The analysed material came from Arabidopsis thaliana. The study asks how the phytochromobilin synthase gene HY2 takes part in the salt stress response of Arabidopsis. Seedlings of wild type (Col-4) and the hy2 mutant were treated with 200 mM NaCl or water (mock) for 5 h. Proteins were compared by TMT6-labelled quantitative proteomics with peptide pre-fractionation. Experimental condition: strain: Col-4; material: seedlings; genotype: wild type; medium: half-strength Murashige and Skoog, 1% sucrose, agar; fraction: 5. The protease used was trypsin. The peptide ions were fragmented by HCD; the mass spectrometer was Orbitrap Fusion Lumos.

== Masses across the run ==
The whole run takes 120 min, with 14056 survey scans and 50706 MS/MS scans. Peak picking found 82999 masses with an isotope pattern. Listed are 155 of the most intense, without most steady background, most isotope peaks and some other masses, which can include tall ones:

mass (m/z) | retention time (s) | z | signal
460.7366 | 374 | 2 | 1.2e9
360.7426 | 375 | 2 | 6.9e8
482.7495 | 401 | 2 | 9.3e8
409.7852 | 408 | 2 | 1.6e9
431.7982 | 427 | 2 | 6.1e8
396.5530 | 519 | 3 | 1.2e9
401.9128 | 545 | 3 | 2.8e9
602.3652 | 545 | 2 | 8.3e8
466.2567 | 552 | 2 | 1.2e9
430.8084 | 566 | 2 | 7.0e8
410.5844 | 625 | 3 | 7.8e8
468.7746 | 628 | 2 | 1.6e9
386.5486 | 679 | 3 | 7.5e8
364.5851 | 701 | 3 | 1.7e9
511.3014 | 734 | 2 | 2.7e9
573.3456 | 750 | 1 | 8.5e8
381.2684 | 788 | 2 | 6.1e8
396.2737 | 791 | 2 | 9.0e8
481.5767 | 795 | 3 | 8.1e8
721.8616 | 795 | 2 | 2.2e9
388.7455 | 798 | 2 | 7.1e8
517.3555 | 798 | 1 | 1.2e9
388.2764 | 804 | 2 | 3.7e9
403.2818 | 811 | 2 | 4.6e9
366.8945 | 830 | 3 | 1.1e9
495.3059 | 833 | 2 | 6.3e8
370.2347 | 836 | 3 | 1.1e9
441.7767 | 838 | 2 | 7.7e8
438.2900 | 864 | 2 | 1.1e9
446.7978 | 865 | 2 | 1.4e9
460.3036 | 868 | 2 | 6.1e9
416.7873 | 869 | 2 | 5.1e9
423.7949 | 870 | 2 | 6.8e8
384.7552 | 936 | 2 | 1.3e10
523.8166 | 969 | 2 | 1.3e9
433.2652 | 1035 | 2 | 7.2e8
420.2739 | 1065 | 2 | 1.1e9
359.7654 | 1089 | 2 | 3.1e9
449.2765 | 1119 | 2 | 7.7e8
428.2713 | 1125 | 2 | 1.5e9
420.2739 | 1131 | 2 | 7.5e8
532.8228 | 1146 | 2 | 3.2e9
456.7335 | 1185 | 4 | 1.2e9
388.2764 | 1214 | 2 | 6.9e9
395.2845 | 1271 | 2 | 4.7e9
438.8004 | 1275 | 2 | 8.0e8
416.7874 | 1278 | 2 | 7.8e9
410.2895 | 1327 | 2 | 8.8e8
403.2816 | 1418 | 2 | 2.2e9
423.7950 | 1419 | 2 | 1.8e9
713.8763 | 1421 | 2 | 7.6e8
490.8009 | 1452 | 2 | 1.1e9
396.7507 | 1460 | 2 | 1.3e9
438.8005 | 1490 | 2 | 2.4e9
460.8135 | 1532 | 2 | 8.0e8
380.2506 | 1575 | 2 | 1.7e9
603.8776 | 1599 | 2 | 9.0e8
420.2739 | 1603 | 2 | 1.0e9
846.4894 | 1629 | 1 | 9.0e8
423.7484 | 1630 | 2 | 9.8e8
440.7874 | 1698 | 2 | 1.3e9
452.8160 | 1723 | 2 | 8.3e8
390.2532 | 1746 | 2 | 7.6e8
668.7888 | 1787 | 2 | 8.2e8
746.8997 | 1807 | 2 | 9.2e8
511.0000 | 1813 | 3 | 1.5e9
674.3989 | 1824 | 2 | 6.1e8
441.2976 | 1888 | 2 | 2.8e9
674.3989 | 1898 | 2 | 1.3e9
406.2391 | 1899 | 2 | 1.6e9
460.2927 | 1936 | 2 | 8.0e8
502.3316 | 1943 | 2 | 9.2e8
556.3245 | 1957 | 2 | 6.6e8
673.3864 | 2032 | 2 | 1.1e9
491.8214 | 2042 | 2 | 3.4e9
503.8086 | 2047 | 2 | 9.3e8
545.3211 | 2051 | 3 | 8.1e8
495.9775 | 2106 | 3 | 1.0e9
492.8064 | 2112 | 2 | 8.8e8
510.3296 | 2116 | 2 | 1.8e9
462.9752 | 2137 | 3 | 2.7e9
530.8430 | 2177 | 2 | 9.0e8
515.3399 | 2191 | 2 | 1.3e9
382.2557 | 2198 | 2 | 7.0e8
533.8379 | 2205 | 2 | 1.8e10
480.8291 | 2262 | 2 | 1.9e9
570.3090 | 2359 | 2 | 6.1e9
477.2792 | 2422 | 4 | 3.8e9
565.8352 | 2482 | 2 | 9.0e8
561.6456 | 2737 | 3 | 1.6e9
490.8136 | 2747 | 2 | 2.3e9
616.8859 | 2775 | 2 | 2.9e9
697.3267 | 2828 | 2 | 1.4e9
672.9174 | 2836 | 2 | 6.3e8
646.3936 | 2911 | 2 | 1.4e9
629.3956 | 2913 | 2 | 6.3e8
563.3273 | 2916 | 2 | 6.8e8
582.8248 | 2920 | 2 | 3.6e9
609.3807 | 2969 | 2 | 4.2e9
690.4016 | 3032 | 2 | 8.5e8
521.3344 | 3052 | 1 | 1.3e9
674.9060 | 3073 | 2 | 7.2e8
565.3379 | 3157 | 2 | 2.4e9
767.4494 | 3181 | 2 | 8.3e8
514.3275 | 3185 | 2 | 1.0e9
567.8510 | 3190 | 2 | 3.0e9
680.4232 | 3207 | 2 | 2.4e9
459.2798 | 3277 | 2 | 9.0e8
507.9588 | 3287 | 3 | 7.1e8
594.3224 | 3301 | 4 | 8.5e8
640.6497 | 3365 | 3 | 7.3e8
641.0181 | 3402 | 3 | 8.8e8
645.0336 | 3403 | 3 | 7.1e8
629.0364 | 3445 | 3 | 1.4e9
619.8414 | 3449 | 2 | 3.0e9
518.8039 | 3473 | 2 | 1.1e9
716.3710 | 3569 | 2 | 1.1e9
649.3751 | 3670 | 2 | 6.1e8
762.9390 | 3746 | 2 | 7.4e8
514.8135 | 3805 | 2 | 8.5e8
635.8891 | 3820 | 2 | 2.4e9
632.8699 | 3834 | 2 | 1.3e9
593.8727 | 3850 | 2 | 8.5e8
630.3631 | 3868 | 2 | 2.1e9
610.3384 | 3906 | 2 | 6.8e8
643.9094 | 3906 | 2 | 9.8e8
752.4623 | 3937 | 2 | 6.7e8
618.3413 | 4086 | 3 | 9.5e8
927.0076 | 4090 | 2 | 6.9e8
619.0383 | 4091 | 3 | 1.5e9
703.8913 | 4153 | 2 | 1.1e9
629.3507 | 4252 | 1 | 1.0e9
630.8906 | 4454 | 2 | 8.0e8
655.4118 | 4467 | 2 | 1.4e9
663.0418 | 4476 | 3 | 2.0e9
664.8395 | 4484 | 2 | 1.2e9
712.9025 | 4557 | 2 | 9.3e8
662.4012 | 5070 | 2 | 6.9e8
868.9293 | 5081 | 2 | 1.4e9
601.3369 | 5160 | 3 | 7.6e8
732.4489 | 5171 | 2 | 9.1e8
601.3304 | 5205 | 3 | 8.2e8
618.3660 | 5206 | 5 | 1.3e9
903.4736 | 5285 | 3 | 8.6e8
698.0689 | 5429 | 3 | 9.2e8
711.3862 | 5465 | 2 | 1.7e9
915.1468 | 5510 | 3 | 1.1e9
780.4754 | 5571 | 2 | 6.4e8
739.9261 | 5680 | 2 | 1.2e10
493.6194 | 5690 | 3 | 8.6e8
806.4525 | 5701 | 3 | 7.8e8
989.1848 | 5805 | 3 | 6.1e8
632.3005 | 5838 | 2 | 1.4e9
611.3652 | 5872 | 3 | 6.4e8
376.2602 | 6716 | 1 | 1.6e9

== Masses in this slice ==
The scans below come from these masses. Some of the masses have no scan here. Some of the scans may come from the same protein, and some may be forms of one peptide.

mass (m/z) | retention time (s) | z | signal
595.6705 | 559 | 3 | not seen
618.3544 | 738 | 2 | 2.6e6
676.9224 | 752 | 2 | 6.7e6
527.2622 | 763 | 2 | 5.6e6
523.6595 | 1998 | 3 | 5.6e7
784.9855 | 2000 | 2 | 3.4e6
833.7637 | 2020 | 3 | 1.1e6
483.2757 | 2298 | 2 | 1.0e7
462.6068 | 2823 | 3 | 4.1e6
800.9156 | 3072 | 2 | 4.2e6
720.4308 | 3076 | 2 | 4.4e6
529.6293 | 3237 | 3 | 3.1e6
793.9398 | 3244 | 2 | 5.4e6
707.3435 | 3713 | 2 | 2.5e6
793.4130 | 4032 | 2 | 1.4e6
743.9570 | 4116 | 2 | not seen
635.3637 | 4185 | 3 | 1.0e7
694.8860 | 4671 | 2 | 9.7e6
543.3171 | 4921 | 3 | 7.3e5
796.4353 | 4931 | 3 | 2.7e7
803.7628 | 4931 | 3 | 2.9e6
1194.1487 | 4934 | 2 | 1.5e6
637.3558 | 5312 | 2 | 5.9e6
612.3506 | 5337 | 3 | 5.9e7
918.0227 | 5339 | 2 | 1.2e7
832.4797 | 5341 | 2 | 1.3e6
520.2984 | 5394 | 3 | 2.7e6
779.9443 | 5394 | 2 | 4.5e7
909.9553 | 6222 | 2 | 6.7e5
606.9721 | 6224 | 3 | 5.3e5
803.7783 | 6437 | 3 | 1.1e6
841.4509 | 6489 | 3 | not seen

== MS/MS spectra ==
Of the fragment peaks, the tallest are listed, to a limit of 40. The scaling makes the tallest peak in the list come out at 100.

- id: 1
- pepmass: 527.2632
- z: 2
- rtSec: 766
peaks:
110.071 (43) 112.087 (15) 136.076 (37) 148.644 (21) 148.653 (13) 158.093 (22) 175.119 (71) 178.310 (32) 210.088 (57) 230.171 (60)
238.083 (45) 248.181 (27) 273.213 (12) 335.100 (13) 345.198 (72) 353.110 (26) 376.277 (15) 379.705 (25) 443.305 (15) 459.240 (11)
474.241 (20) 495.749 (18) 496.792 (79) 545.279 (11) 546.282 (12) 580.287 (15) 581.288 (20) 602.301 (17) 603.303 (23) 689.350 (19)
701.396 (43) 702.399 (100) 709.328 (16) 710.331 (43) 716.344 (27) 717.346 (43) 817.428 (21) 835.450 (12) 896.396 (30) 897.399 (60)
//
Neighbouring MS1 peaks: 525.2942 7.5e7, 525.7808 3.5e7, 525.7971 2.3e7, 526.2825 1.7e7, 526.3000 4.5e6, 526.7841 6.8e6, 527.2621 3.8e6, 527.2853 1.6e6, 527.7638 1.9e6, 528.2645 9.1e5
Matched peaks: {"imm(R-NH3)": 112.09, "imm(Y)": 136.08, "y1-NH3": 158.09, "y1": 175.12, "intact tag": 230.17, "b1": 345.20, "b2": 474.24, "b3": 545.28, "y5": 580.29, "b4": 602.30, "y6": 709.33, "b5": 716.34}
Plausible peptides:
- [+229.1629]-DEAGNYR	99%

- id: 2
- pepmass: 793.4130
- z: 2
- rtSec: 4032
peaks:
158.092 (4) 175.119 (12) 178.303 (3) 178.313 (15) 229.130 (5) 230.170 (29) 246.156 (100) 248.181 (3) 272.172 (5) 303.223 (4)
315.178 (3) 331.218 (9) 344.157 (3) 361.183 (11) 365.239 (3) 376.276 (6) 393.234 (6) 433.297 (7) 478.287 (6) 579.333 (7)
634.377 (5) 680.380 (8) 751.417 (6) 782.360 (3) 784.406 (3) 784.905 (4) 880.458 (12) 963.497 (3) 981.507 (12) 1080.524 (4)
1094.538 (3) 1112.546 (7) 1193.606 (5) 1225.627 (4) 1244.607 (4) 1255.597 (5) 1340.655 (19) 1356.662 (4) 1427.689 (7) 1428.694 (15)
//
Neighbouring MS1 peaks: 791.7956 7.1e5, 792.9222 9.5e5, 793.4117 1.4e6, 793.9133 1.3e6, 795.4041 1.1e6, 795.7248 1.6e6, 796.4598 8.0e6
Matched peaks: {"y1-NH3": 158.09, "y1": 175.12, "y2-NH3": 229.13, "intact tag": 230.17, "y2": 246.16, "a1": 303.22, "b1": 331.22, "y3-NH3": 344.16, "y3": 361.18, "b2": 478.29, "b3": 579.33, "b4": 680.38, "b5": 751.42, "precursor-H2O^2": 784.41, "precursor-H2O^2 iso1": 784.91, "b6": 880.46, "b7-H2O": 963.50, "b7": 981.51, "b8-H2O": 1094.54, "b8": 1112.55, "b9": 1225.63, "y11": 1255.60, "b10": 1340.66}
Plausible peptides:
- [+229.1629]-TFTTAETMLN[+0.9840]AR	99%

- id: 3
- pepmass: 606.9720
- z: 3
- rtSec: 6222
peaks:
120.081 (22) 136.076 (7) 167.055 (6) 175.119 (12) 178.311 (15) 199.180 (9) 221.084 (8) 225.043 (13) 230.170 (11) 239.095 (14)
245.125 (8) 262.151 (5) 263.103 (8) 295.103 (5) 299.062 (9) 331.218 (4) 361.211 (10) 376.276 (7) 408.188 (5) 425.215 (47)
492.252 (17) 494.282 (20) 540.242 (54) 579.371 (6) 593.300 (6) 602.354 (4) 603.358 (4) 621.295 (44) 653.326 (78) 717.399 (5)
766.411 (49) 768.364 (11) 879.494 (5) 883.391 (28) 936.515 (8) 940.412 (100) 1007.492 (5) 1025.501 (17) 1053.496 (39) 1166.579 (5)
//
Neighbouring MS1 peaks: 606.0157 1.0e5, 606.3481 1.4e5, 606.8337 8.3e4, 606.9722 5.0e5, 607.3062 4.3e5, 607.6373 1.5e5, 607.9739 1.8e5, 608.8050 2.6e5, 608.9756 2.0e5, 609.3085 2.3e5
Matched peaks: {"imm(F)": 120.08, "imm(Y)": 136.08, "y1": 175.12, "intact tag": 230.17, "y2-NH3": 245.13, "y2": 262.15, "internal FD": 263.10, "b1": 361.21, "y3-NH3": 408.19, "y3": 425.22, "b2": 492.25, "y4": 540.24, "a3": 593.30, "b3": 621.30, "y5": 653.33, "y6": 766.41, "b4": 768.36, "y7": 879.49, "b5": 883.39, "y8": 936.52, "b6": 940.41, "a7": 1025.50, "b7": 1053.50, "b8": 1166.58}
Plausible peptides:
- [+229.1629]-MMEFDGLLLDYSR	99%

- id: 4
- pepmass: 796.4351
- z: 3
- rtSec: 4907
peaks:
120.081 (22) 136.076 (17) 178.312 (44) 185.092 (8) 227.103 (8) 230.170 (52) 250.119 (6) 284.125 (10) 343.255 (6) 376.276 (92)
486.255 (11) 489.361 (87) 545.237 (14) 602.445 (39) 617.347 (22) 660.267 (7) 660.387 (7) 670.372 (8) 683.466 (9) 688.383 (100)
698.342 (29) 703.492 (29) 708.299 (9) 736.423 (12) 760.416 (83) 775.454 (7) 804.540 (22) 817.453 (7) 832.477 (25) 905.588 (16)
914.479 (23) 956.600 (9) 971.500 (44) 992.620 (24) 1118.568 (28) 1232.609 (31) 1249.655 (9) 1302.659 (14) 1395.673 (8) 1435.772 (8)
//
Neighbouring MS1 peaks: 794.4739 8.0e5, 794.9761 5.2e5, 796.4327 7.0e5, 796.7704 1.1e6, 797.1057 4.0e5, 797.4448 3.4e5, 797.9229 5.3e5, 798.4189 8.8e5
Matched peaks: {"imm(F)": 120.08, "imm(Y)": 136.08, "internal PE": 227.10, "intact tag": 230.17, "internal PEG": 284.13, "y1": 376.28, "y2": 489.36, "internal PEGFN": 545.24, "y3": 602.45, "b4": 617.35, "a5": 660.39, "b5-H2O": 670.37, "b5": 688.38, "y4": 703.49, "internal PEGFNY": 708.30, "y5": 804.54, "y6": 905.59, "b7": 914.48, "b8": 971.50, "y7": 992.62, "b9": 1118.57, "b10": 1232.61, "b11": 1395.67}
Plausible peptides:
- [+229.1629]-TQGTAPEGFNYSTTTLLK[+229.1629]	99%

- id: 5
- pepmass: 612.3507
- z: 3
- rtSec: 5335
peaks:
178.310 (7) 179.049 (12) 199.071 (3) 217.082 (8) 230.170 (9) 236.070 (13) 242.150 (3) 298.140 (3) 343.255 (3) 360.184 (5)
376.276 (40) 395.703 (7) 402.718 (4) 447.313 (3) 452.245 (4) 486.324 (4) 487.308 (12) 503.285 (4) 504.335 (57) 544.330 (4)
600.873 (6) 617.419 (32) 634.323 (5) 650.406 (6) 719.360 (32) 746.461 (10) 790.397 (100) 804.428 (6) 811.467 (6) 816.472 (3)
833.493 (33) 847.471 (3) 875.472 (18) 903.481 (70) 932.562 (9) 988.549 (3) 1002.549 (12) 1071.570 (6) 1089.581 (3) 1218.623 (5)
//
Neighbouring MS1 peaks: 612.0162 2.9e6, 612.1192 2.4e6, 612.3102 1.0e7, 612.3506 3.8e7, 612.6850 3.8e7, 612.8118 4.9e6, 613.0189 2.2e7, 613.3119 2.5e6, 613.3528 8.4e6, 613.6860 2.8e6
Matched peaks: {"internal TD-H2O": 199.07, "internal TD": 217.08, "intact tag": 230.17, "internal LQ": 242.15, "b1": 343.26, "y1": 376.28, "y2-H2O": 486.32, "y2-NH3": 487.31, "b2": 503.29, "y2": 504.34, "y3": 617.42, "b4": 719.36, "y4": 746.46, "b5": 790.40, "y5-NH3": 816.47, "y5": 833.49, "b6": 903.48, "y6": 932.56, "b7": 1002.55, "b8-H2O": 1071.57, "b8": 1089.58, "b9": 1218.62}
Plausible peptides:
- [+229.1629]-IC[+57.0215]TDAIVSELQK[+229.1629]	99%

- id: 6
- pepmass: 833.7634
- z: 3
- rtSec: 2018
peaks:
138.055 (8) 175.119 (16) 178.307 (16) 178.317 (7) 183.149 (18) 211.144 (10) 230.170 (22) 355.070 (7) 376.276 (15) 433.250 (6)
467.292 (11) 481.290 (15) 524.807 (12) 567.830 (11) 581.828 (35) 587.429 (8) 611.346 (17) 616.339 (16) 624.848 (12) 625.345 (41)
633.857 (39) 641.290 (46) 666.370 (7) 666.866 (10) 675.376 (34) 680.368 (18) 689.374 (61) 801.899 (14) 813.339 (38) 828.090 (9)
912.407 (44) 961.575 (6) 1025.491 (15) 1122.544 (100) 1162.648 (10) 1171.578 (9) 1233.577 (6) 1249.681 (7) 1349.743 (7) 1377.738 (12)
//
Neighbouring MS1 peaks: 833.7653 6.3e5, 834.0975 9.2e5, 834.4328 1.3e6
Matched peaks: {"y1": 175.12, "internal PI-CO": 183.15, "internal PI": 211.14, "intact tag": 230.17, "b5^2": 481.29, "b6^2": 524.81, "b7^2": 581.83, "b1": 587.43, "b8-H2O^2": 616.34, "b8^2": 625.35, "y5": 641.29, "b9-H2O^2": 680.37, "b9^2": 689.37, "y7": 813.34, "precursor-NH3^3": 828.09, "y8": 912.41, "b5": 961.58, "y9": 1025.49, "y10": 1122.54, "b7": 1162.65, "y11-NH3": 1233.58, "b8": 1249.68, "a9": 1349.74, "b9": 1377.74}
Plausible peptides:
- [+229.1629]-K[+229.1629]SGTESNSQPIVGDSSYER	99%

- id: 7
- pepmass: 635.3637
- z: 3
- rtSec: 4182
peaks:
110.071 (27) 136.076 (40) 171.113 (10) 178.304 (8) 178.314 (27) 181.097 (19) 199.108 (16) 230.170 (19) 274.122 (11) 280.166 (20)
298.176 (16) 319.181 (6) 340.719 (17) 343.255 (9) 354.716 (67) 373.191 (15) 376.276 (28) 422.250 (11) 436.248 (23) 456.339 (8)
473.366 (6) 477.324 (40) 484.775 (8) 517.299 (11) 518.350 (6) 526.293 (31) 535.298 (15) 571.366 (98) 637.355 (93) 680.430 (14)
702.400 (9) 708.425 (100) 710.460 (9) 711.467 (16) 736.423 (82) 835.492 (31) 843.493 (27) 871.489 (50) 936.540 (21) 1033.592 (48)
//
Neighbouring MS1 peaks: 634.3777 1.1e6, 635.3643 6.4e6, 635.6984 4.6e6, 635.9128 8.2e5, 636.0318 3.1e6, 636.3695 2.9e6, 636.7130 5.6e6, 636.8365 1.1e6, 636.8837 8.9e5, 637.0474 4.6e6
Matched peaks: {"imm(H)": 110.07, "imm(Y)": 136.08, "internal PT-CO": 171.11, "internal PT-H2O": 181.10, "internal PT": 199.11, "intact tag": 230.17, "internal PTV-H2O": 280.17, "internal PTV": 298.18, "y3^2": 319.18, "b1": 343.26, "b4^2": 354.72, "y1": 376.28, "b5^2": 436.25, "b2": 456.34, "y2": 477.32, "b6^2": 484.78, "y7^2": 517.30, "b7-H2O^2": 526.29, "b7^2": 535.30, "b3": 571.37, "y3": 637.36, "a4": 680.43, "b4": 708.43, "y4": 736.42, "y5": 835.49, "a5": 843.49, "b5": 871.49, "y6": 936.54, "y7": 1033.59}
Plausible peptides:
- [+229.1629]-LLDHYPTVVC[+57.0215]TK[+229.1629]	99%

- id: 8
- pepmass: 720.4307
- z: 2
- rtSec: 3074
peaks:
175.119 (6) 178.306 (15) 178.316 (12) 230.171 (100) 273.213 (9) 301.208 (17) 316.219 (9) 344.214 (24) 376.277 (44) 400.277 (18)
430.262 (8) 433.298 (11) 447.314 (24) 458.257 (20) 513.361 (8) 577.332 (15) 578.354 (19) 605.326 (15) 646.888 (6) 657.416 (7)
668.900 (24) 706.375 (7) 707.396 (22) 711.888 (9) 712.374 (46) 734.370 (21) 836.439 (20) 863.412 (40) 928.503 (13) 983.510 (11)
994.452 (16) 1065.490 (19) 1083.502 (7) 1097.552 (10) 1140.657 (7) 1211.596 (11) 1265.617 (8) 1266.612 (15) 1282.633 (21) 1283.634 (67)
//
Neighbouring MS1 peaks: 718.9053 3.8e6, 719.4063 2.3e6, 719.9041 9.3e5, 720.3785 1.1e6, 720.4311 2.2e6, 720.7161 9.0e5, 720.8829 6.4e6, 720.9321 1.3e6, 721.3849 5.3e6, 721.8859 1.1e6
Matched peaks: {"intact tag": 230.17, "a1": 273.21, "b1": 301.21, "y1": 376.28, "b2": 400.28, "y2": 433.30, "b3": 513.36, "y4-H2O": 707.40}
Plausible peptides:
- [+229.1629]-AVITTYEGK[+229.1629]	99%
Further peaks fit a co-eluting peptide: [+229.1629]-NNFEEMAK[+229.1629] [z=2] - y2 447.31, b2 458.26, y3 578.35, b3 605.33, b4 734.37, y5 836.44, b5 863.41, y6 983.51, b6 994.45, b7 1065.49, y7 1097.55

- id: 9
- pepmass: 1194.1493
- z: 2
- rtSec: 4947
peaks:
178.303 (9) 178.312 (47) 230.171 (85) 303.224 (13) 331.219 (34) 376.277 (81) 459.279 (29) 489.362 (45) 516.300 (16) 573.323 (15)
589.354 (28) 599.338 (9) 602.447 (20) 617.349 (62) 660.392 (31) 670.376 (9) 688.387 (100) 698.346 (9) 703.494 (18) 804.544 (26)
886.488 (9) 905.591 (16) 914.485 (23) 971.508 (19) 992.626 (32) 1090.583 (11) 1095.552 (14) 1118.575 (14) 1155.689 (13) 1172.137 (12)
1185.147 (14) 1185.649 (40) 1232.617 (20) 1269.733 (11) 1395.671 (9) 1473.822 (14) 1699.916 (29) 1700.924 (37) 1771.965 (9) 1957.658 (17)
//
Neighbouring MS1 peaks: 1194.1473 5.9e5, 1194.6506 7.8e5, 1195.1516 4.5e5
Same neutral mass as scan 4, at another charge. Recurring here: that scan's b11, y1, y2, y3, y4, y5, y6 and y7.
Matched peaks: {"intact tag": 230.17, "a1": 303.22, "b1": 331.22, "y1": 376.28, "b2": 459.28, "y2": 489.36, "b3": 516.30, "a4": 589.35, "b4-H2O": 599.34, "y3": 602.45, "b4": 617.35, "a5": 660.39, "b5-H2O": 670.38, "b5": 688.39, "y4": 703.49, "y5": 804.54, "a7": 886.49, "y6": 905.59, "b7": 914.49, "b8": 971.51, "y7": 992.63, "a9": 1090.58, "b9": 1118.58, "y8": 1155.69, "precursor-H2O^2": 1185.15, "precursor-NH3^2": 1185.65, "b10": 1232.62, "y9": 1269.73, "b11": 1395.67, "y11": 1473.82, "y13": 1699.92, "y13 iso1": 1700.92}
Plausible peptides:
- [+229.1629]-TQGTAPEGFNYSTTTLLK[+229.1629]	99%

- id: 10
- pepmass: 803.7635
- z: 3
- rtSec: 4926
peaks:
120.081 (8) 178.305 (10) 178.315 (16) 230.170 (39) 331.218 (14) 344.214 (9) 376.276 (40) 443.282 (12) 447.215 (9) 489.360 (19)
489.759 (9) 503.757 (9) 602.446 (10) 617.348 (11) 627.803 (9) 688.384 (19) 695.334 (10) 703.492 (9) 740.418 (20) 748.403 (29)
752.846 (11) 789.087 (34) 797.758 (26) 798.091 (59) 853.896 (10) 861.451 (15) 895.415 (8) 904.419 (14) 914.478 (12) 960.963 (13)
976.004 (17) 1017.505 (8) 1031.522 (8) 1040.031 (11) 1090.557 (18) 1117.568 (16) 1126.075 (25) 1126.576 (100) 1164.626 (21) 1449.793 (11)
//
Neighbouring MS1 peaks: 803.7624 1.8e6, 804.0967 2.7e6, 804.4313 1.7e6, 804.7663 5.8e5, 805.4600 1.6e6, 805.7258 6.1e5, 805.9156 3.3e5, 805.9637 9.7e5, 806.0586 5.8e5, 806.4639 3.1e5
Matched peaks: no ion series assigned
Plausible peptides: no peptide assigned

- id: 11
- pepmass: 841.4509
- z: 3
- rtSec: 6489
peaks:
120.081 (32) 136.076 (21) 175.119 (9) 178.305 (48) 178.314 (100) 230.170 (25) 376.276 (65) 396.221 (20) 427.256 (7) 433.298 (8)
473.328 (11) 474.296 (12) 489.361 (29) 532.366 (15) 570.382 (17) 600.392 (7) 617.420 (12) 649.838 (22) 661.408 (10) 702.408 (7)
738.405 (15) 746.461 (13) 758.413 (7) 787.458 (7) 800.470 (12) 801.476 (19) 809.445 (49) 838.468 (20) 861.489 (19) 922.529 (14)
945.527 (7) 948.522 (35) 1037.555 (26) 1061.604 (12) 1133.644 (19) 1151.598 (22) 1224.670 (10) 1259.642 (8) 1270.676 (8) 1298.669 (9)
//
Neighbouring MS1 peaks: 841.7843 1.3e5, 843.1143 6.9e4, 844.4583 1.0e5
Matched peaks: {"imm(F)": 120.08, "imm(Y)": 136.08, "intact tag": 230.17, "y1": 376.28, "b2": 474.30, "y2": 489.36, "y3-NH3": 600.39, "y3": 617.42, "b4": 738.41, "y4": 746.46, "b5": 809.45, "y5": 861.49, "b6": 922.53, "y6": 948.52, "b7": 1037.56, "y7": 1061.60, "b8": 1151.60, "y8": 1224.67, "a9": 1270.68, "b9": 1298.67}
Plausible peptides:
- [+229.1629]-MIYTAIDNFYLSDEQLK[+229.1629]	99%

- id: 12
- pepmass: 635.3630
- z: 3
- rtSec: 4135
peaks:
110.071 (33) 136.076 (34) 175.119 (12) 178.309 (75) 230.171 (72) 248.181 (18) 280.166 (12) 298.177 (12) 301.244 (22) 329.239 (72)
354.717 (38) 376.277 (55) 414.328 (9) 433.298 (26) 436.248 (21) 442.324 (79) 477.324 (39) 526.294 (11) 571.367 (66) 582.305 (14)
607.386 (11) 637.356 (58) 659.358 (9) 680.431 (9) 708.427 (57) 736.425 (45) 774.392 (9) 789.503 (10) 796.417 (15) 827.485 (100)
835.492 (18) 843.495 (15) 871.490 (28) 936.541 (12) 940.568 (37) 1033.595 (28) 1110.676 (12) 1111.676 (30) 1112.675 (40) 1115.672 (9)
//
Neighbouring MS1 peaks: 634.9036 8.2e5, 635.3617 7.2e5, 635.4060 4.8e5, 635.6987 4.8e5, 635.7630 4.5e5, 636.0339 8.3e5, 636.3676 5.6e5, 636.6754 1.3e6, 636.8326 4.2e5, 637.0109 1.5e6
Same precursor as scan 7. Shared peaks include that scan's b5^2, y1, y2, y3, y4, y5, y6 and y7.
Matched peaks: {"imm(H)": 110.07, "imm(Y)": 136.08, "intact tag": 230.17, "internal PTV-H2O": 280.17, "internal PTV": 298.18, "b4^2": 354.72, "y1": 376.28, "b5^2": 436.25, "y2": 477.32, "b7-H2O^2": 526.29, "b3": 571.37, "y3": 637.36, "a4": 680.43, "b4": 708.43, "y4": 736.43, "y5": 835.49, "a5": 843.50, "b5": 871.49, "y6": 936.54, "y7": 1033.60}
Plausible peptides:
- [+229.1629]-LLDHYPTVVC[+57.0215]TK[+229.1629]	99%

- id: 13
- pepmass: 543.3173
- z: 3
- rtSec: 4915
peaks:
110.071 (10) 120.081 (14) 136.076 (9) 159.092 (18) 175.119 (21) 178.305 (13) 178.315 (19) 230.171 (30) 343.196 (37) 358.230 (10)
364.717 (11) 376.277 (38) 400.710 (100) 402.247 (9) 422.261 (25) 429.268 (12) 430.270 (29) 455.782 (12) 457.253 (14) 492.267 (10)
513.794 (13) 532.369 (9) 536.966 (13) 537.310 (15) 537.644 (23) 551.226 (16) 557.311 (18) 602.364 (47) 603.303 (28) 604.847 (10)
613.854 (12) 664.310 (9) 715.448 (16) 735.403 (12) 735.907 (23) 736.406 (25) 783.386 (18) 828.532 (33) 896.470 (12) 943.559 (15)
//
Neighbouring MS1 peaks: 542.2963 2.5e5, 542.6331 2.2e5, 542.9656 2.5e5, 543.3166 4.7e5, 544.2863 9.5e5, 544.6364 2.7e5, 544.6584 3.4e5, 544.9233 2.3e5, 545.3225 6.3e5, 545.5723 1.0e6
Matched peaks: {"y1": 175.12, "intact tag": 230.17, "b4^2": 343.20, "y6^2": 358.23, "b5^2": 400.71, "y3": 402.25, "b6^2": 457.25, "b7^2": 513.79, "precursor-H2O^3": 537.31, "precursor-NH3^3": 537.64, "b8^2": 557.31, "y5": 602.36, "b9-H2O^2": 604.85, "b9^2": 613.85, "y6": 715.45, "b5-NH3": 783.39, "y7": 828.53, "b6-NH3": 896.47, "y8": 943.56}
Plausible peptides:
- [+229.1629]-RPSDDLISLLNR	99%

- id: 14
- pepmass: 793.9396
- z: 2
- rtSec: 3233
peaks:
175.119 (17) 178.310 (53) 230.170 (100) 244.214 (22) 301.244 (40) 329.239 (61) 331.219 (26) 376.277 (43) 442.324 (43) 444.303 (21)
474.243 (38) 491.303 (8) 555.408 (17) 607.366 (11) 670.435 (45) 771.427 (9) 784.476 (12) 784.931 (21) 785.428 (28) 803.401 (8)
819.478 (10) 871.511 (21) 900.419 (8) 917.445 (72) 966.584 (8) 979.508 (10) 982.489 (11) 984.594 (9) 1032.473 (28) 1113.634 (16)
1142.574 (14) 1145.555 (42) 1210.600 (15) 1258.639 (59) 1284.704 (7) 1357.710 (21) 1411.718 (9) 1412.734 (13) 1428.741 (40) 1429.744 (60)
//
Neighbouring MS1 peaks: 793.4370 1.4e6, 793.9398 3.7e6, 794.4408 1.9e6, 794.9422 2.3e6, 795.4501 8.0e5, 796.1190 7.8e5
Matched peaks: {"y1": 175.12, "intact tag": 230.17, "a1": 301.24, "b1": 329.24, "b2": 442.32, "y4": 474.24, "b3": 555.41, "b4": 670.44, "b5": 784.48, "precursor-H2O^2": 784.93, "precursor-NH3^2": 785.43, "y7": 803.40, "b6": 871.51, "y8-NH3": 900.42, "y8": 917.45, "b7-H2O": 966.58, "b7": 984.59, "y9": 1032.47, "b8": 1113.63, "y10": 1145.56, "y11": 1258.64, "b10": 1284.70}
Plausible peptides:
- [+229.1629]-VIIDNSLEGNQR	99%
Further peaks fit a co-eluting peptide: [+229.1629]-TIYC[+57.0215]TNIDK[+229.1629] [z=2] - y1 376.28, b2 444.30, y2 491.30, b3 607.37, y5 819.48, y6 979.51, b6 982.49, y7 1142.57, b8 1210.60

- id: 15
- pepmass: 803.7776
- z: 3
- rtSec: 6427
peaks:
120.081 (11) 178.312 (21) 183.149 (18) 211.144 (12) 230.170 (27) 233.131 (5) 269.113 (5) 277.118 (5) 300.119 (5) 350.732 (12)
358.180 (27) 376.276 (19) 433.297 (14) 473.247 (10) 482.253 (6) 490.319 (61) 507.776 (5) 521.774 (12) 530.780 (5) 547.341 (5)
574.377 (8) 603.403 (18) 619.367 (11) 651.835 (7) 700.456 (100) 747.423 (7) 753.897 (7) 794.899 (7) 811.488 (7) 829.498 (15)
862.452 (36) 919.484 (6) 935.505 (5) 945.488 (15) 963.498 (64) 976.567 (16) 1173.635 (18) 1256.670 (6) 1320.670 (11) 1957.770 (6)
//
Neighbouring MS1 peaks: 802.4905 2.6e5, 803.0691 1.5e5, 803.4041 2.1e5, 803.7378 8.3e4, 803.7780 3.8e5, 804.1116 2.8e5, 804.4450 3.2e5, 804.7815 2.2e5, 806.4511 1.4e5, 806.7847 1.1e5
Matched peaks: {"imm(F)": 120.08, "internal PL-CO": 183.15, "internal PL": 211.14, "intact tag": 230.17, "internal FE": 277.12, "y5^2": 350.73, "internal PLM[+15.9949]": 358.18, "y1": 376.28, "y2": 433.30, "b2": 490.32, "y4": 603.40, "b3": 619.37, "y5": 700.46, "b4": 747.42, "y6-H2O": 811.49, "y6": 829.50, "b5": 862.45, "a6": 935.51, "b6-H2O": 945.49, "b6": 963.50, "y7": 976.57, "b8": 1173.64, "b9-CH4SO": 1256.67, "b9": 1320.67}
Plausible peptides:
- [+229.1629]-FLEQDTPLM[+15.9949]IFEPLGGK[+229.1629]	99%

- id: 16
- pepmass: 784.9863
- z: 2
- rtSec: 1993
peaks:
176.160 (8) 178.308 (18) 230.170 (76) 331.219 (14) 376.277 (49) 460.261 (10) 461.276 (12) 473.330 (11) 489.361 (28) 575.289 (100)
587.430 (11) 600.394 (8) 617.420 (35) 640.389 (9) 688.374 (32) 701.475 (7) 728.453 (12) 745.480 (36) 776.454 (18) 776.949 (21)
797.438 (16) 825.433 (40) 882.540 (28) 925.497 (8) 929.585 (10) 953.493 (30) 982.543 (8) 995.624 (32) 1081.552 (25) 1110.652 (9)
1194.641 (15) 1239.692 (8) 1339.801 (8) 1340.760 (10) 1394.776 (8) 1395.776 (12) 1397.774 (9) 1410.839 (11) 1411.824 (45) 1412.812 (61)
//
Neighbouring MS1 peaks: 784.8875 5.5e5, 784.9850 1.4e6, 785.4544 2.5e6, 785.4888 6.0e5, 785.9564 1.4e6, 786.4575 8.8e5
Matched peaks: {"intact tag": 230.17, "y1": 376.28, "b1": 587.43, "y3": 640.39, "b2": 701.48, "b4": 929.59, "y6": 982.54}
Plausible peptides:
- [+229.1629]-K[+229.1629]NVETYK[+229.1629]	90%
Further peaks fit a co-eluting peptide: [+229.1629]-TEDLHQQLK[+229.1629] [z=2] - b2 460.26, y2 489.36, b3 575.29, y3 617.42, b4 688.37, y4 745.48, b5 825.43, y5 882.54, b6 953.49, y6 995.62, b7 1081.55, y7 1110.65, b8 1194.64, y8 1239.69

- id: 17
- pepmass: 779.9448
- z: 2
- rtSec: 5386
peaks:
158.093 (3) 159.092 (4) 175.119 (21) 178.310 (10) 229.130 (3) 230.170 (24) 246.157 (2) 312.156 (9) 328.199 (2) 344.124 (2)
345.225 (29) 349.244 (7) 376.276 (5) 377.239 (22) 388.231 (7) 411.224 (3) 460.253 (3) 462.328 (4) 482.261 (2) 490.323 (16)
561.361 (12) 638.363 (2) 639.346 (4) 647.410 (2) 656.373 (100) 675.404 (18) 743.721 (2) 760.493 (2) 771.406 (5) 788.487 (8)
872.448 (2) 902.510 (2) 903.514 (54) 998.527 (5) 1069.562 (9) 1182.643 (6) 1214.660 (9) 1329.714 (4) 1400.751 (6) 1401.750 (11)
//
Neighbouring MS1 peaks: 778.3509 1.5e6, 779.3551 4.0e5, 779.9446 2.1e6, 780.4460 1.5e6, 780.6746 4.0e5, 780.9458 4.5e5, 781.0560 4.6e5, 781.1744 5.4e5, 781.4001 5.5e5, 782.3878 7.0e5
Matched peaks: {"y1-NH3": 158.09, "y1": 175.12, "y2-NH3": 229.13, "intact tag": 230.17, "y2": 246.16, "internal DPV": 312.16, "y3-NH3": 328.20, "y3": 345.23, "a1": 349.24, "b1": 377.24, "internal PVDV": 411.22, "y4": 460.25, "a2": 462.33, "internal PVDVA": 482.26, "b2": 490.32, "b3": 561.36, "y6-H2O": 638.36, "y6-NH3": 639.35, "a4": 647.41, "y6": 656.37, "b4": 675.40, "a5": 760.49, "y7": 771.41, "b5": 788.49, "b6": 903.51, "y9": 998.53, "y10": 1069.56, "y11": 1182.64, "b9": 1214.66}
Plausible peptides:
- [+229.1629]-FLANIDPVDVAR	99%

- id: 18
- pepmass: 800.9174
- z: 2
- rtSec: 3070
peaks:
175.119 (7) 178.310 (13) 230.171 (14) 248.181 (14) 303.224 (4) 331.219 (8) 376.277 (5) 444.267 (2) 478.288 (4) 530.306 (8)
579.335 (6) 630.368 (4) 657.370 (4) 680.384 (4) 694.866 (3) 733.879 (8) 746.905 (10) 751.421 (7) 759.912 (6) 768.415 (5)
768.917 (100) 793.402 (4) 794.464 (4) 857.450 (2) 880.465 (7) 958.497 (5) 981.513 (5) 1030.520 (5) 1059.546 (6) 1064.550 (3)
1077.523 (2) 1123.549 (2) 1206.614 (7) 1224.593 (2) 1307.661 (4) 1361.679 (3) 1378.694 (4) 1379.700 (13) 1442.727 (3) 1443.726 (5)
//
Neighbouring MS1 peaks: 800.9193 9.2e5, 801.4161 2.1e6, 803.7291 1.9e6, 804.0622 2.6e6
Against scan 2, the neutral mass is about 15.01 Da heavier. Recurring here: that scan's b1, b2, b3, b4, b5, b6, b7 and y1.
Matched peaks: {"y1": 175.12, "intact tag": 230.17, "a1": 303.22, "b1": 331.22, "b2": 478.29, "b3": 579.34, "y6-CH4SO": 657.37, "b4": 680.38, "b5": 751.42, "precursor-CH4SO^2": 768.92, "y8-CH4SO": 857.45, "b6": 880.47, "y9-CH4SO": 958.50, "b7": 981.51, "y10-CH4SO": 1059.55, "b8-CH4SO": 1064.55, "y10": 1123.55, "y11-CH4SO": 1206.61}
Plausible peptides:
- [+229.1629]-TFTTAETM[+15.9949]LNAR	99%

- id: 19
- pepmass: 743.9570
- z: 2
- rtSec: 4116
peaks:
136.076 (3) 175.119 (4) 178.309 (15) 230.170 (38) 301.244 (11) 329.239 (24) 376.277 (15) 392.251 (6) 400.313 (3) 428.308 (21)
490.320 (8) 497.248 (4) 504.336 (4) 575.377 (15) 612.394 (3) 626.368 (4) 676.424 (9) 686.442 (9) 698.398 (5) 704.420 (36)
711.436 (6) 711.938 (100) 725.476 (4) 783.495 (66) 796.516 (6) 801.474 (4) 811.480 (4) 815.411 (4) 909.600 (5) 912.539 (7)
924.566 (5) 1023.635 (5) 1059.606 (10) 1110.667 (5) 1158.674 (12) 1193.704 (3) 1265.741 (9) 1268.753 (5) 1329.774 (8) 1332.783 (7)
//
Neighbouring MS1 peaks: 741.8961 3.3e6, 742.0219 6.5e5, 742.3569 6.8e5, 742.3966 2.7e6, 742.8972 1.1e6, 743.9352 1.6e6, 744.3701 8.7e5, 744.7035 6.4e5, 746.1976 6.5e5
Matched peaks: {"intact tag": 230.17, "a1": 301.24, "b1": 329.24, "y1": 376.28, "y5^2": 392.25, "a2": 400.31, "b2": 428.31, "y2": 490.32, "b3": 575.38, "a4": 676.42, "y4": 686.44, "b4": 704.42, "y5": 783.50, "b5": 801.47, "y6": 912.54, "y7": 1059.61, "y8": 1158.67}
Plausible peptides:
- [+229.1629]-VVFEPPVNK[+229.1629]	99%

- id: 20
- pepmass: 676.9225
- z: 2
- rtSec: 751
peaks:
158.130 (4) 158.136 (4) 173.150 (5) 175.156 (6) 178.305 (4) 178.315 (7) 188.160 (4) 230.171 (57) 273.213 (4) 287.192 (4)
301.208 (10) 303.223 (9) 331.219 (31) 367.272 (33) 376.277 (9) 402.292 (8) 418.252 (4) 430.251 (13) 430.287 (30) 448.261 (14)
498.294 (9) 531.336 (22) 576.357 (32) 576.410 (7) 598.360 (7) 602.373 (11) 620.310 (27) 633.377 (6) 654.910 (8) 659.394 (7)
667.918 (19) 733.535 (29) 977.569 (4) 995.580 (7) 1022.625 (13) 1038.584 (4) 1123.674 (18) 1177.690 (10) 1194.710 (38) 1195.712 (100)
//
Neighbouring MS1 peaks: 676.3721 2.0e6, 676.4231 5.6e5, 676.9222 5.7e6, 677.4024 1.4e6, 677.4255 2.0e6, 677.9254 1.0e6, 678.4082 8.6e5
Matched peaks: no ion series assigned
Plausible peptides: unidentified

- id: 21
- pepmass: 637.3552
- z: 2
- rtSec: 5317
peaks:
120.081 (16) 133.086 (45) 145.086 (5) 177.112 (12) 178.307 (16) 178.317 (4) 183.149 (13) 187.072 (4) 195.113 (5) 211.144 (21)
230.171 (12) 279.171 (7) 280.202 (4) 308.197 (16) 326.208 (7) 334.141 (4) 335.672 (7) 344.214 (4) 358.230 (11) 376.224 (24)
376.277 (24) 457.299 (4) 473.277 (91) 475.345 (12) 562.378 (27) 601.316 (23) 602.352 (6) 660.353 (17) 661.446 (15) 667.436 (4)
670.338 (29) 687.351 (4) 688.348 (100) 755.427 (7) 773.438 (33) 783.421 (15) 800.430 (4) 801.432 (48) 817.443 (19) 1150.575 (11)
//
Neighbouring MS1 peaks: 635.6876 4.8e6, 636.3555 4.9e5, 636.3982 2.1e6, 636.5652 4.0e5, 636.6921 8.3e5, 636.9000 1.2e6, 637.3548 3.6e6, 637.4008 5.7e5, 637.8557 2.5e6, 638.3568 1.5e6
Matched peaks: {"imm(F)": 120.08, "internal IP-CO": 183.15, "internal PP": 195.11, "internal IP": 211.14, "intact tag": 230.17, "y2": 279.17, "internal IPP": 308.20, "b1": 344.21, "y3": 376.22, "y4": 473.28, "b3": 601.32, "a4": 660.35, "b4-H2O": 670.34, "b4": 688.35, "a5": 773.44, "b5-H2O": 783.42, "b5": 801.43}
Plausible peptides:
- [+229.1629]-NEQSIPPLF	99%
Further peaks fit a co-eluting peptide: [+229.1629]-QPFSQFGEVVSVK[+229.1629] [z=3] - y1 376.28, y2 475.35, y3 562.38, b3 602.35, y4 661.45, b5 817.44, b8 1150.58

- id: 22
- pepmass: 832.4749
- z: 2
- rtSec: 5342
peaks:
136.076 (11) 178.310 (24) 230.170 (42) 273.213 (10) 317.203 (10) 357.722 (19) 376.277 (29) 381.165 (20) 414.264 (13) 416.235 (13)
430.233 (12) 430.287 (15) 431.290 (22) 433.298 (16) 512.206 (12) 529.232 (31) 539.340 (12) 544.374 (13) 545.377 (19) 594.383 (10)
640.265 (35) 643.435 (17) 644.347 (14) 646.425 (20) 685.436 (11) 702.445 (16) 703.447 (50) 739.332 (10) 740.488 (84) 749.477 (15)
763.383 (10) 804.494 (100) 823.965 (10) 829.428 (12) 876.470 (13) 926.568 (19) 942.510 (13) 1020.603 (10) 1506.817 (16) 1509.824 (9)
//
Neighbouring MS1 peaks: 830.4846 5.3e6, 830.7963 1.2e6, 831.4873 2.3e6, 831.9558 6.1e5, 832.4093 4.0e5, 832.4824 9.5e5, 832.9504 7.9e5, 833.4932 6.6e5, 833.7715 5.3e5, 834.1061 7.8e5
Matched peaks: {"intact tag": 230.17, "y1": 376.28, "b2": 416.24, "y3": 594.38, "b4": 644.35, "precursor-NH3^2": 823.97, "b6": 829.43, "b7": 942.51, "y7": 1020.60}
Plausible peptides:
- [+229.1629]-GEIDNALQAFK[+229.1629]	90%

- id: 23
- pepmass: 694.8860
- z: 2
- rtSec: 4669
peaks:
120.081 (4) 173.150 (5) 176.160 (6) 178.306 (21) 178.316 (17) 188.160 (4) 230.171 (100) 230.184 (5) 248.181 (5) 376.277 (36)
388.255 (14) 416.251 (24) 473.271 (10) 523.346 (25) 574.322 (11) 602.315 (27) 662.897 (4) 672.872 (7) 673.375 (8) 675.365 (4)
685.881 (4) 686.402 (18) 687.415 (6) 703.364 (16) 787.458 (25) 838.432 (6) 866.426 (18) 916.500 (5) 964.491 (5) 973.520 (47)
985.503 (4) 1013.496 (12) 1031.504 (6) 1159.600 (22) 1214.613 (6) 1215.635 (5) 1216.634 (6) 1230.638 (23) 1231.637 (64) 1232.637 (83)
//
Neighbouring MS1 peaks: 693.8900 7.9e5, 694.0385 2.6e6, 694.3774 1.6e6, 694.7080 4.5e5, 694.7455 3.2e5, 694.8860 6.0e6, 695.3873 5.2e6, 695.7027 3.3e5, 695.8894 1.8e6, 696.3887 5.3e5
Matched peaks: {"imm(F)": 120.08, "intact tag": 230.17, "y1": 376.28, "a1": 388.26, "b1": 416.25, "b2": 473.27, "y2": 523.35, "a3": 574.32, "b3": 602.32, "a4": 675.37, "precursor-H2O^2": 685.88, "b4": 703.36, "y4": 787.46, "a5": 838.43, "b5": 866.43, "y5": 916.50, "y6": 973.52, "a6": 985.50, "b6": 1013.50}
Plausible peptides:
- [+229.1629]-WGETYFK[+229.1629]	99%

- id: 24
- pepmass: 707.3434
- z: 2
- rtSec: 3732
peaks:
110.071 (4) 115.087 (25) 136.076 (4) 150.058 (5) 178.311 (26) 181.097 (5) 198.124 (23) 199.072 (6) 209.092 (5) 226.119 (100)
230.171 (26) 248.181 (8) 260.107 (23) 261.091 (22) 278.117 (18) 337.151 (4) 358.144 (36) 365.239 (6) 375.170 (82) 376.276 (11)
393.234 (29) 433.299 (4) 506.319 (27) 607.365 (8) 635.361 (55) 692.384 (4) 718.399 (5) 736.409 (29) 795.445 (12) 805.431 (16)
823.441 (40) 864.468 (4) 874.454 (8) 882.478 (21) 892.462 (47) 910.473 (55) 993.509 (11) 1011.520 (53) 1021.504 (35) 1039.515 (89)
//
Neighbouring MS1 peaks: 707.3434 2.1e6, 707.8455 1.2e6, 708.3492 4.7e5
Matched peaks: {"imm(Y)": 136.08, "y1": 150.06, "internal PQ-CO": 198.12, "internal PQ": 226.12, "intact tag": 230.17, "y2-H2O": 260.11, "y2-NH3": 261.09, "y2": 278.12, "y3-NH3": 358.14, "a1": 365.24, "y3": 375.17, "b1": 393.23, "b2": 506.32, "a3": 607.37, "b3": 635.36, "b4-H2O": 718.40, "b4": 736.41, "a5": 795.45, "b5-H2O": 805.43, "b5": 823.44, "a6": 882.48, "b6-H2O": 892.46, "b6": 910.47, "a7": 1011.52, "b7-H2O": 1021.50, "b7": 1039.52}
Plausible peptides:
- [+229.1629]-YLETSSEPQM	99%

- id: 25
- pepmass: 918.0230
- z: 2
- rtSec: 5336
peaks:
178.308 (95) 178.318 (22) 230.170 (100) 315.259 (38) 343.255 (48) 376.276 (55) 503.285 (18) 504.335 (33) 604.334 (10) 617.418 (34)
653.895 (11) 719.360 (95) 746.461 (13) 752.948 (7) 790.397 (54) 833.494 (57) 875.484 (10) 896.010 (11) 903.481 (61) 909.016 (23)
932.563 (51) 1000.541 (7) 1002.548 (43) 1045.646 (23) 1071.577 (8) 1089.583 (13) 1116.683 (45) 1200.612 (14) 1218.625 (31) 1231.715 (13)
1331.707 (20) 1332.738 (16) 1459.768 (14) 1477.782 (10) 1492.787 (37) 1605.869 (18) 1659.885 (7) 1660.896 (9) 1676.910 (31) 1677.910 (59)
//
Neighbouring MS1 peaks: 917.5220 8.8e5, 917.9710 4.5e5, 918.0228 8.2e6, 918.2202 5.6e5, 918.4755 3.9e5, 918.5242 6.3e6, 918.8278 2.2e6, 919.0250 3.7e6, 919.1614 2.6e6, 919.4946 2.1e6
Same neutral mass as scan 5, in a different charge state and at about the same time. Shared peaks include scan 5's b8, b9, y1, y2, y3, y4, y5 and y6.
Matched peaks: {"intact tag": 230.17, "a1": 315.26, "b1": 343.26, "y1": 376.28, "b2": 503.29, "y2": 504.34, "b3": 604.33, "y3": 617.42, "b4": 719.36, "y4": 746.46, "b5": 790.40, "y5": 833.49, "a6": 875.48, "b6": 903.48, "precursor-H2O^2": 909.02, "y6": 932.56, "b7": 1002.55, "y7": 1045.65, "b8-H2O": 1071.58, "b8": 1089.58, "y8": 1116.68, "b9-H2O": 1200.61, "b9": 1218.63, "y9": 1231.72, "b10": 1331.71, "b11": 1459.77, "y11": 1492.79}
Plausible peptides:
- [+229.1629]-IC[+57.0215]TDAIVSELQK[+229.1629]	99%

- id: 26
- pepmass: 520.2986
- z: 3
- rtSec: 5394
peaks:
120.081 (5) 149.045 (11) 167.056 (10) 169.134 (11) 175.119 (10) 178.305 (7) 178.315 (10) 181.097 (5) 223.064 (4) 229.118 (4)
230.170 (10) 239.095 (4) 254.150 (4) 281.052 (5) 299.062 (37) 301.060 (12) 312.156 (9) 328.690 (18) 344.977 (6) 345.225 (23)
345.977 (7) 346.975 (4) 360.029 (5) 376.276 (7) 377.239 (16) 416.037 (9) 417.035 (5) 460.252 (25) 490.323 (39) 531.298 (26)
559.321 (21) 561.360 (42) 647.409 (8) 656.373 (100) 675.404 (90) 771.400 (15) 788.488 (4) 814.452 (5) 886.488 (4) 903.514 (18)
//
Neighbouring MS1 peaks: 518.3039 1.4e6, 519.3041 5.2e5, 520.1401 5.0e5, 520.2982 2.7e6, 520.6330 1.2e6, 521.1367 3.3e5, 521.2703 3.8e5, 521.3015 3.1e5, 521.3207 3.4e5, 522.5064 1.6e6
The same neutral mass as scan 17, at another charge and at about the same time. The peaks in common include scan 17's b4, b5, b6, y1, y3, y4, y6 and y7.
Matched peaks: {"imm(F)": 120.08, "y1": 175.12, "internal ID": 229.12, "intact tag": 230.17, "internal DPV": 312.16, "y6^2": 328.69, "y3": 345.23, "b1": 377.24, "y4": 460.25, "b2": 490.32, "y5": 559.32, "b3": 561.36, "a4": 647.41, "y6": 656.37, "b4": 675.40, "y7": 771.40, "b5": 788.49, "b6-NH3": 886.49, "b6": 903.51}
Plausible peptides:
- [+229.1629]-FLANIDPVDVAR	99%

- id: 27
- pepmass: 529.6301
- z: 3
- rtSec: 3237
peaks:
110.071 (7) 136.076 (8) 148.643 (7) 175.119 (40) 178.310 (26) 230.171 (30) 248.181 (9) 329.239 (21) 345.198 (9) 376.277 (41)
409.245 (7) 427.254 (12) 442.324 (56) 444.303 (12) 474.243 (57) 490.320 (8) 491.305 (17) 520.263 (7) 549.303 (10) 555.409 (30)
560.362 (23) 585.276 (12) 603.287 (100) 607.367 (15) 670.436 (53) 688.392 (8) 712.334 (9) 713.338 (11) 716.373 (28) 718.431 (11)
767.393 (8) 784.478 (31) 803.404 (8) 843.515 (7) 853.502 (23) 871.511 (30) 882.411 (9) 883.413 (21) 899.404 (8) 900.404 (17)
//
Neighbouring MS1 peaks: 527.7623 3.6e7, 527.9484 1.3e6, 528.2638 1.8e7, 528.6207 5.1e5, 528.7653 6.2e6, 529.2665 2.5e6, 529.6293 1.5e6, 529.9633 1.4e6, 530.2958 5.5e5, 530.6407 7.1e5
The same neutral mass as scan 14, in a different charge state and at about the same time. Shared peaks include that scan's b2, b3, b4, b5, b6, y1, y4 and y7.
Matched peaks: {"y1": 175.12, "intact tag": 230.17, "b1": 329.24, "b2": 442.32, "y4": 474.24, "b3": 555.41, "y5-H2O": 585.28, "y5": 603.29, "b4": 670.44, "y6": 716.37, "b5": 784.48, "y7": 803.40, "a6": 843.52, "b6-H2O": 853.50, "b6": 871.51}
Plausible peptides:
- [+229.1629]-VIIDNSLEGNQR	99%

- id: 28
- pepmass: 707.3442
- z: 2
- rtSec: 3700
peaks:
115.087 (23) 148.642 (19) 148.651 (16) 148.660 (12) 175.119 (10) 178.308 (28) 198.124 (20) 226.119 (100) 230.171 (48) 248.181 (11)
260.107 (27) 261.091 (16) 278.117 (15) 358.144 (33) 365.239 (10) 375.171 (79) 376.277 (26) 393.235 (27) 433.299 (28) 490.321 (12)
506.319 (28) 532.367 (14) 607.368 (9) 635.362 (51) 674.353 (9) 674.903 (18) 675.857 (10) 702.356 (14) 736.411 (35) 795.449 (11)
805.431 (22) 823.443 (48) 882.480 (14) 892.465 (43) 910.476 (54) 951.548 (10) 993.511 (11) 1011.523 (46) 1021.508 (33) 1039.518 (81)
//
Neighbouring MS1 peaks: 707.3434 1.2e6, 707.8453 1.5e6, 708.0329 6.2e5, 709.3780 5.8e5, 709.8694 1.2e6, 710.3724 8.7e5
The same precursor as scan 24. Shared peaks include scan 24's b2, b3, b4, b5, b6, b7, y2 and y3.
Matched peaks: {"internal PQ-CO": 198.12, "internal PQ": 226.12, "intact tag": 230.17, "y2-H2O": 260.11, "y2-NH3": 261.09, "y2": 278.12, "y3-NH3": 358.14, "a1": 365.24, "y3": 375.17, "b1": 393.24, "b2": 506.32, "a3": 607.37, "b3": 635.36, "b4": 736.41, "a5": 795.45, "b5-H2O": 805.43, "b5": 823.44, "a6": 882.48, "b6-H2O": 892.47, "b6": 910.48, "a7": 1011.52, "b7-H2O": 1021.51, "b7": 1039.52}
Plausible peptides:
- [+229.1629]-YLETSSEPQM	99%

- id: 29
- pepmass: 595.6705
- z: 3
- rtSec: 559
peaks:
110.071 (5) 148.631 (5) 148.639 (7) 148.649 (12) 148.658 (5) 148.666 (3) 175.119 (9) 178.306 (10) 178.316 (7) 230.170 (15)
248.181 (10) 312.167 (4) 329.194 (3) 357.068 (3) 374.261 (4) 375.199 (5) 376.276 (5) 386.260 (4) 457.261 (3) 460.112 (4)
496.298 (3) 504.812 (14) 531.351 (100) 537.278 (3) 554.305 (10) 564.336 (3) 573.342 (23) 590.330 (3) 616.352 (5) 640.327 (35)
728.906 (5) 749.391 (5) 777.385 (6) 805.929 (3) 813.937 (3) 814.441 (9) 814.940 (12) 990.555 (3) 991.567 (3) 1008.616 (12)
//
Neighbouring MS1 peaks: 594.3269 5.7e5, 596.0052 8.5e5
Matched peaks: {"imm(H)": 110.07, "y1": 175.12, "intact tag": 230.17, "y3-NH3": 312.17, "y3": 329.19, "y7-NH3^2": 496.30, "y7^2": 504.81, "y5-NH3": 537.28, "y5": 554.31, "y8^2": 573.34, "b7^2": 616.35, "b4": 640.33, "b9^2": 728.91, "a5": 749.39, "b5": 777.39, "y7": 1008.62}
Plausible peptides:
- [+229.1629]-GTHDHPK[+229.1629]PQPGR	99%

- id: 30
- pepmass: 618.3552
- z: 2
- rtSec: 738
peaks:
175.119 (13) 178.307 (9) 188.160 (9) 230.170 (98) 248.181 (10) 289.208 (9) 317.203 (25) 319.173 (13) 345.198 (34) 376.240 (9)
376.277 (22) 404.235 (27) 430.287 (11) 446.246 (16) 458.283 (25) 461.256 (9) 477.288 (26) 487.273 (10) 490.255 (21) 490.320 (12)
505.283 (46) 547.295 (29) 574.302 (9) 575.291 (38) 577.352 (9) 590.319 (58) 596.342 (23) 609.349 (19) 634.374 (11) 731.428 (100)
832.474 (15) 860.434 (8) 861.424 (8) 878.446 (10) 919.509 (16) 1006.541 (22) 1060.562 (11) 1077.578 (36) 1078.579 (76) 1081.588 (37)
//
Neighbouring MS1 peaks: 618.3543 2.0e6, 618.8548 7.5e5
Matched peaks: {"intact tag": 230.17, "a1": 289.21, "b1": 317.20, "a2": 376.24, "y1": 376.28, "b2": 404.24, "a3": 477.29, "b3-H2O": 487.27, "y2": 490.32, "b3": 505.28, "y3": 577.35, "precursor-H2O^2": 609.35, "y4": 634.37, "y5": 731.43, "y6": 832.47, "b7": 860.43, "y7": 919.51}
Plausible peptides:
- [+229.1629]-SSTPGSNK[+229.1629]	99%

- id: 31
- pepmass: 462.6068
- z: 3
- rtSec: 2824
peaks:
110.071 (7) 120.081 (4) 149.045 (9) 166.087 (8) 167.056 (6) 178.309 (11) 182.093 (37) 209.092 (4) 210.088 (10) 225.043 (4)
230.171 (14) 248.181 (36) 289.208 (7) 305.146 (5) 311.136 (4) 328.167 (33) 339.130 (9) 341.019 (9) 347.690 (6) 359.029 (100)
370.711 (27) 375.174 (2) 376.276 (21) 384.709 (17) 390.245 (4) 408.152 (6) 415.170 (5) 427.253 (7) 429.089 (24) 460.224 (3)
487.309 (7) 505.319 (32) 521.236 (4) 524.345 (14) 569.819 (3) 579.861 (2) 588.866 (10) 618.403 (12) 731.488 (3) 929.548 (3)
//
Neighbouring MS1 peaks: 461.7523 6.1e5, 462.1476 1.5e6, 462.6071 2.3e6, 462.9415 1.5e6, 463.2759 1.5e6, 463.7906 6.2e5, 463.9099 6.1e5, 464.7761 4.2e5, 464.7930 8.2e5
Matched peaks: {"imm(F)": 120.08, "intact tag": 230.17, "y1": 376.28, "y2-H2O": 487.31, "y2": 505.32, "y3": 618.40, "y4": 731.49}
Plausible peptides:
- [+229.1629]-DYFLLEK[+229.1629]	85%

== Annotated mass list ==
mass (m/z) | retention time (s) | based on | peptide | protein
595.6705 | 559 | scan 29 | [+229.1629]-GTHDHPK[+229.1629]PQPGR | WRKY20
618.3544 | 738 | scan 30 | [+229.1629]-SSTPGSNK[+229.1629] | VIP6
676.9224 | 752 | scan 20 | unlabelled | -
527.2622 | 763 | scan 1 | [+229.1629]-DEAGNYR | Glucose-methanol-choline oxidoreductase N-terminal domain-containing protein (A0A5S9XLF4)
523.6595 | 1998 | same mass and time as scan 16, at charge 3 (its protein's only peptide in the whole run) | [+229.1629]-K[+229.1629]NVETYK[+229.1629] | At1g07790 (or a close relative) (rests on one peptide)
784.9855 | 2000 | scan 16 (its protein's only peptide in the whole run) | [+229.1629]-K[+229.1629]NVETYK[+229.1629] | At1g07790 (or a close relative) (rests on one peptide)
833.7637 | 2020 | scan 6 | [+229.1629]-K[+229.1629]SGTESNSQPIVGDSSYER | CYCL1-1
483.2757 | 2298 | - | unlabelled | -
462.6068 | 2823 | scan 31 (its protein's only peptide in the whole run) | [+229.1629]-DYFLLEK[+229.1629] | GCP4 (rests on one peptide)
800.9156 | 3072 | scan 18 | [+229.1629]-TFTTAETM[+15.9949]LNAR | PGIC
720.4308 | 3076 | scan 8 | [+229.1629]-AVITTYEGK[+229.1629] | WRKY20 (or a close relative)
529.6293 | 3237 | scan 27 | [+229.1629]-VIIDNSLEGNQR | FAD-OXR
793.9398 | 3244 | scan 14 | [+229.1629]-VIIDNSLEGNQR | FAD-OXR
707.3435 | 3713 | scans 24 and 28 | [+229.1629]-YLETSSEPQM | PGIC
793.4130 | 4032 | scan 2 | [+229.1629]-TFTTAETMLN[+0.9840]AR | PGIC
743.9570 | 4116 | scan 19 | [+229.1629]-VVFEPPVNK[+229.1629] | Glucose-methanol-choline oxidoreductase N-terminal domain-containing protein (A0A5S9XLF4)
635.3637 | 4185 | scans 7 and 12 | [+229.1629]-LLDHYPTVVC[+57.0215]TK[+229.1629] | PRS4
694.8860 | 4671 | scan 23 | [+229.1629]-WGETYFK[+229.1629] | FAD-OXR
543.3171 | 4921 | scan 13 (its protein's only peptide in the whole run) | [+229.1629]-RPSDDLISLLNR | TPS11 (rests on one peptide)
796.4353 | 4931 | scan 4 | [+229.1629]-TQGTAPEGFNYSTTTLLK[+229.1629] | PGIC
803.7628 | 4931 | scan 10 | unlabelled | -
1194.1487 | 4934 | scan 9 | [+229.1629]-TQGTAPEGFNYSTTTLLK[+229.1629] | PGIC
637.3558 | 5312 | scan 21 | [+229.1629]-NEQSIPPLF | FAD-OXR
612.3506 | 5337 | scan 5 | [+229.1629]-IC[+57.0215]TDAIVSELQK[+229.1629] | PRS4
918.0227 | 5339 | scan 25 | [+229.1629]-IC[+57.0215]TDAIVSELQK[+229.1629] | PRS4
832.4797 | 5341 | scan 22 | [+229.1629]-GEIDNALQAFK[+229.1629] | VIP6
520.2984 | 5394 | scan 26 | [+229.1629]-FLANIDPVDVAR | PGIC
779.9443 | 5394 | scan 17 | [+229.1629]-FLANIDPVDVAR | PGIC
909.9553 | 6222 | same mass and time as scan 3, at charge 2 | [+229.1629]-MMEFDGLLLDYSR | PGIC
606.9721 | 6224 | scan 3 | [+229.1629]-MMEFDGLLLDYSR | PGIC
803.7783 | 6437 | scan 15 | [+229.1629]-FLEQDTPLM[+15.9949]IFEPLGGK[+229.1629] | FAD-OXR
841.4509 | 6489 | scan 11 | [+229.1629]-MIYTAIDNFYLSDEQLK[+229.1629] | CYCL1-1

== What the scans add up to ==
- Scans 1 and 19: 2 peptides of Glucose-methanol-choline oxidoreductase N-terminal domain-containing protein (At3g56060, A0A5S9XLF4). These scans cover residues 26-32 and 161-169 of its 577 residues.
- Scans 2, 3, 4, 9, 17, 18, 24, 26 and 28: 5 peptides of Glucose-6-phosphate isomerase, cytosolic (PGIC, P34795). These scans cover residues 43-55, 186-197, 215-226, 532-549 and 551-560 of its 560 residues.
- Scans 5, 7, 12 and 25: 2 peptides of Ribose-phosphate pyrophosphokinase 4 (PRS4, Q680A5). These scans cover residues 14-25 and 212-223 of its 337 residues.
- Scans 6 and 11: 2 peptides of Cyclin-L1-1 (CYCL1-1, Q8RWV3). These scans cover residues 1-17 and 313-331 of its 416 residues.
- Scans 8 and 29: 2 peptides of Probable WRKY transcription factor 20 (WRKY20, Q93WV0). These scans cover residues 262-273 and 426-434 of its 557 residues. 1 of the peptides could also come from a close relative.
- Scans 14, 15, 21, 23 and 27: 4 peptides of Berberine bridge enzyme-like 22 (FAD-OXR, Q9SUC6). These scans cover residues 290-301, 394-410, 495-501 and 522-530 of its 530 residues.
- Scans 22 and 30: 2 peptides of Protein CTR9 homolog (VIP6, B5X0I6). These scans cover residues 142-152 and 928-935 of its 1091 residues.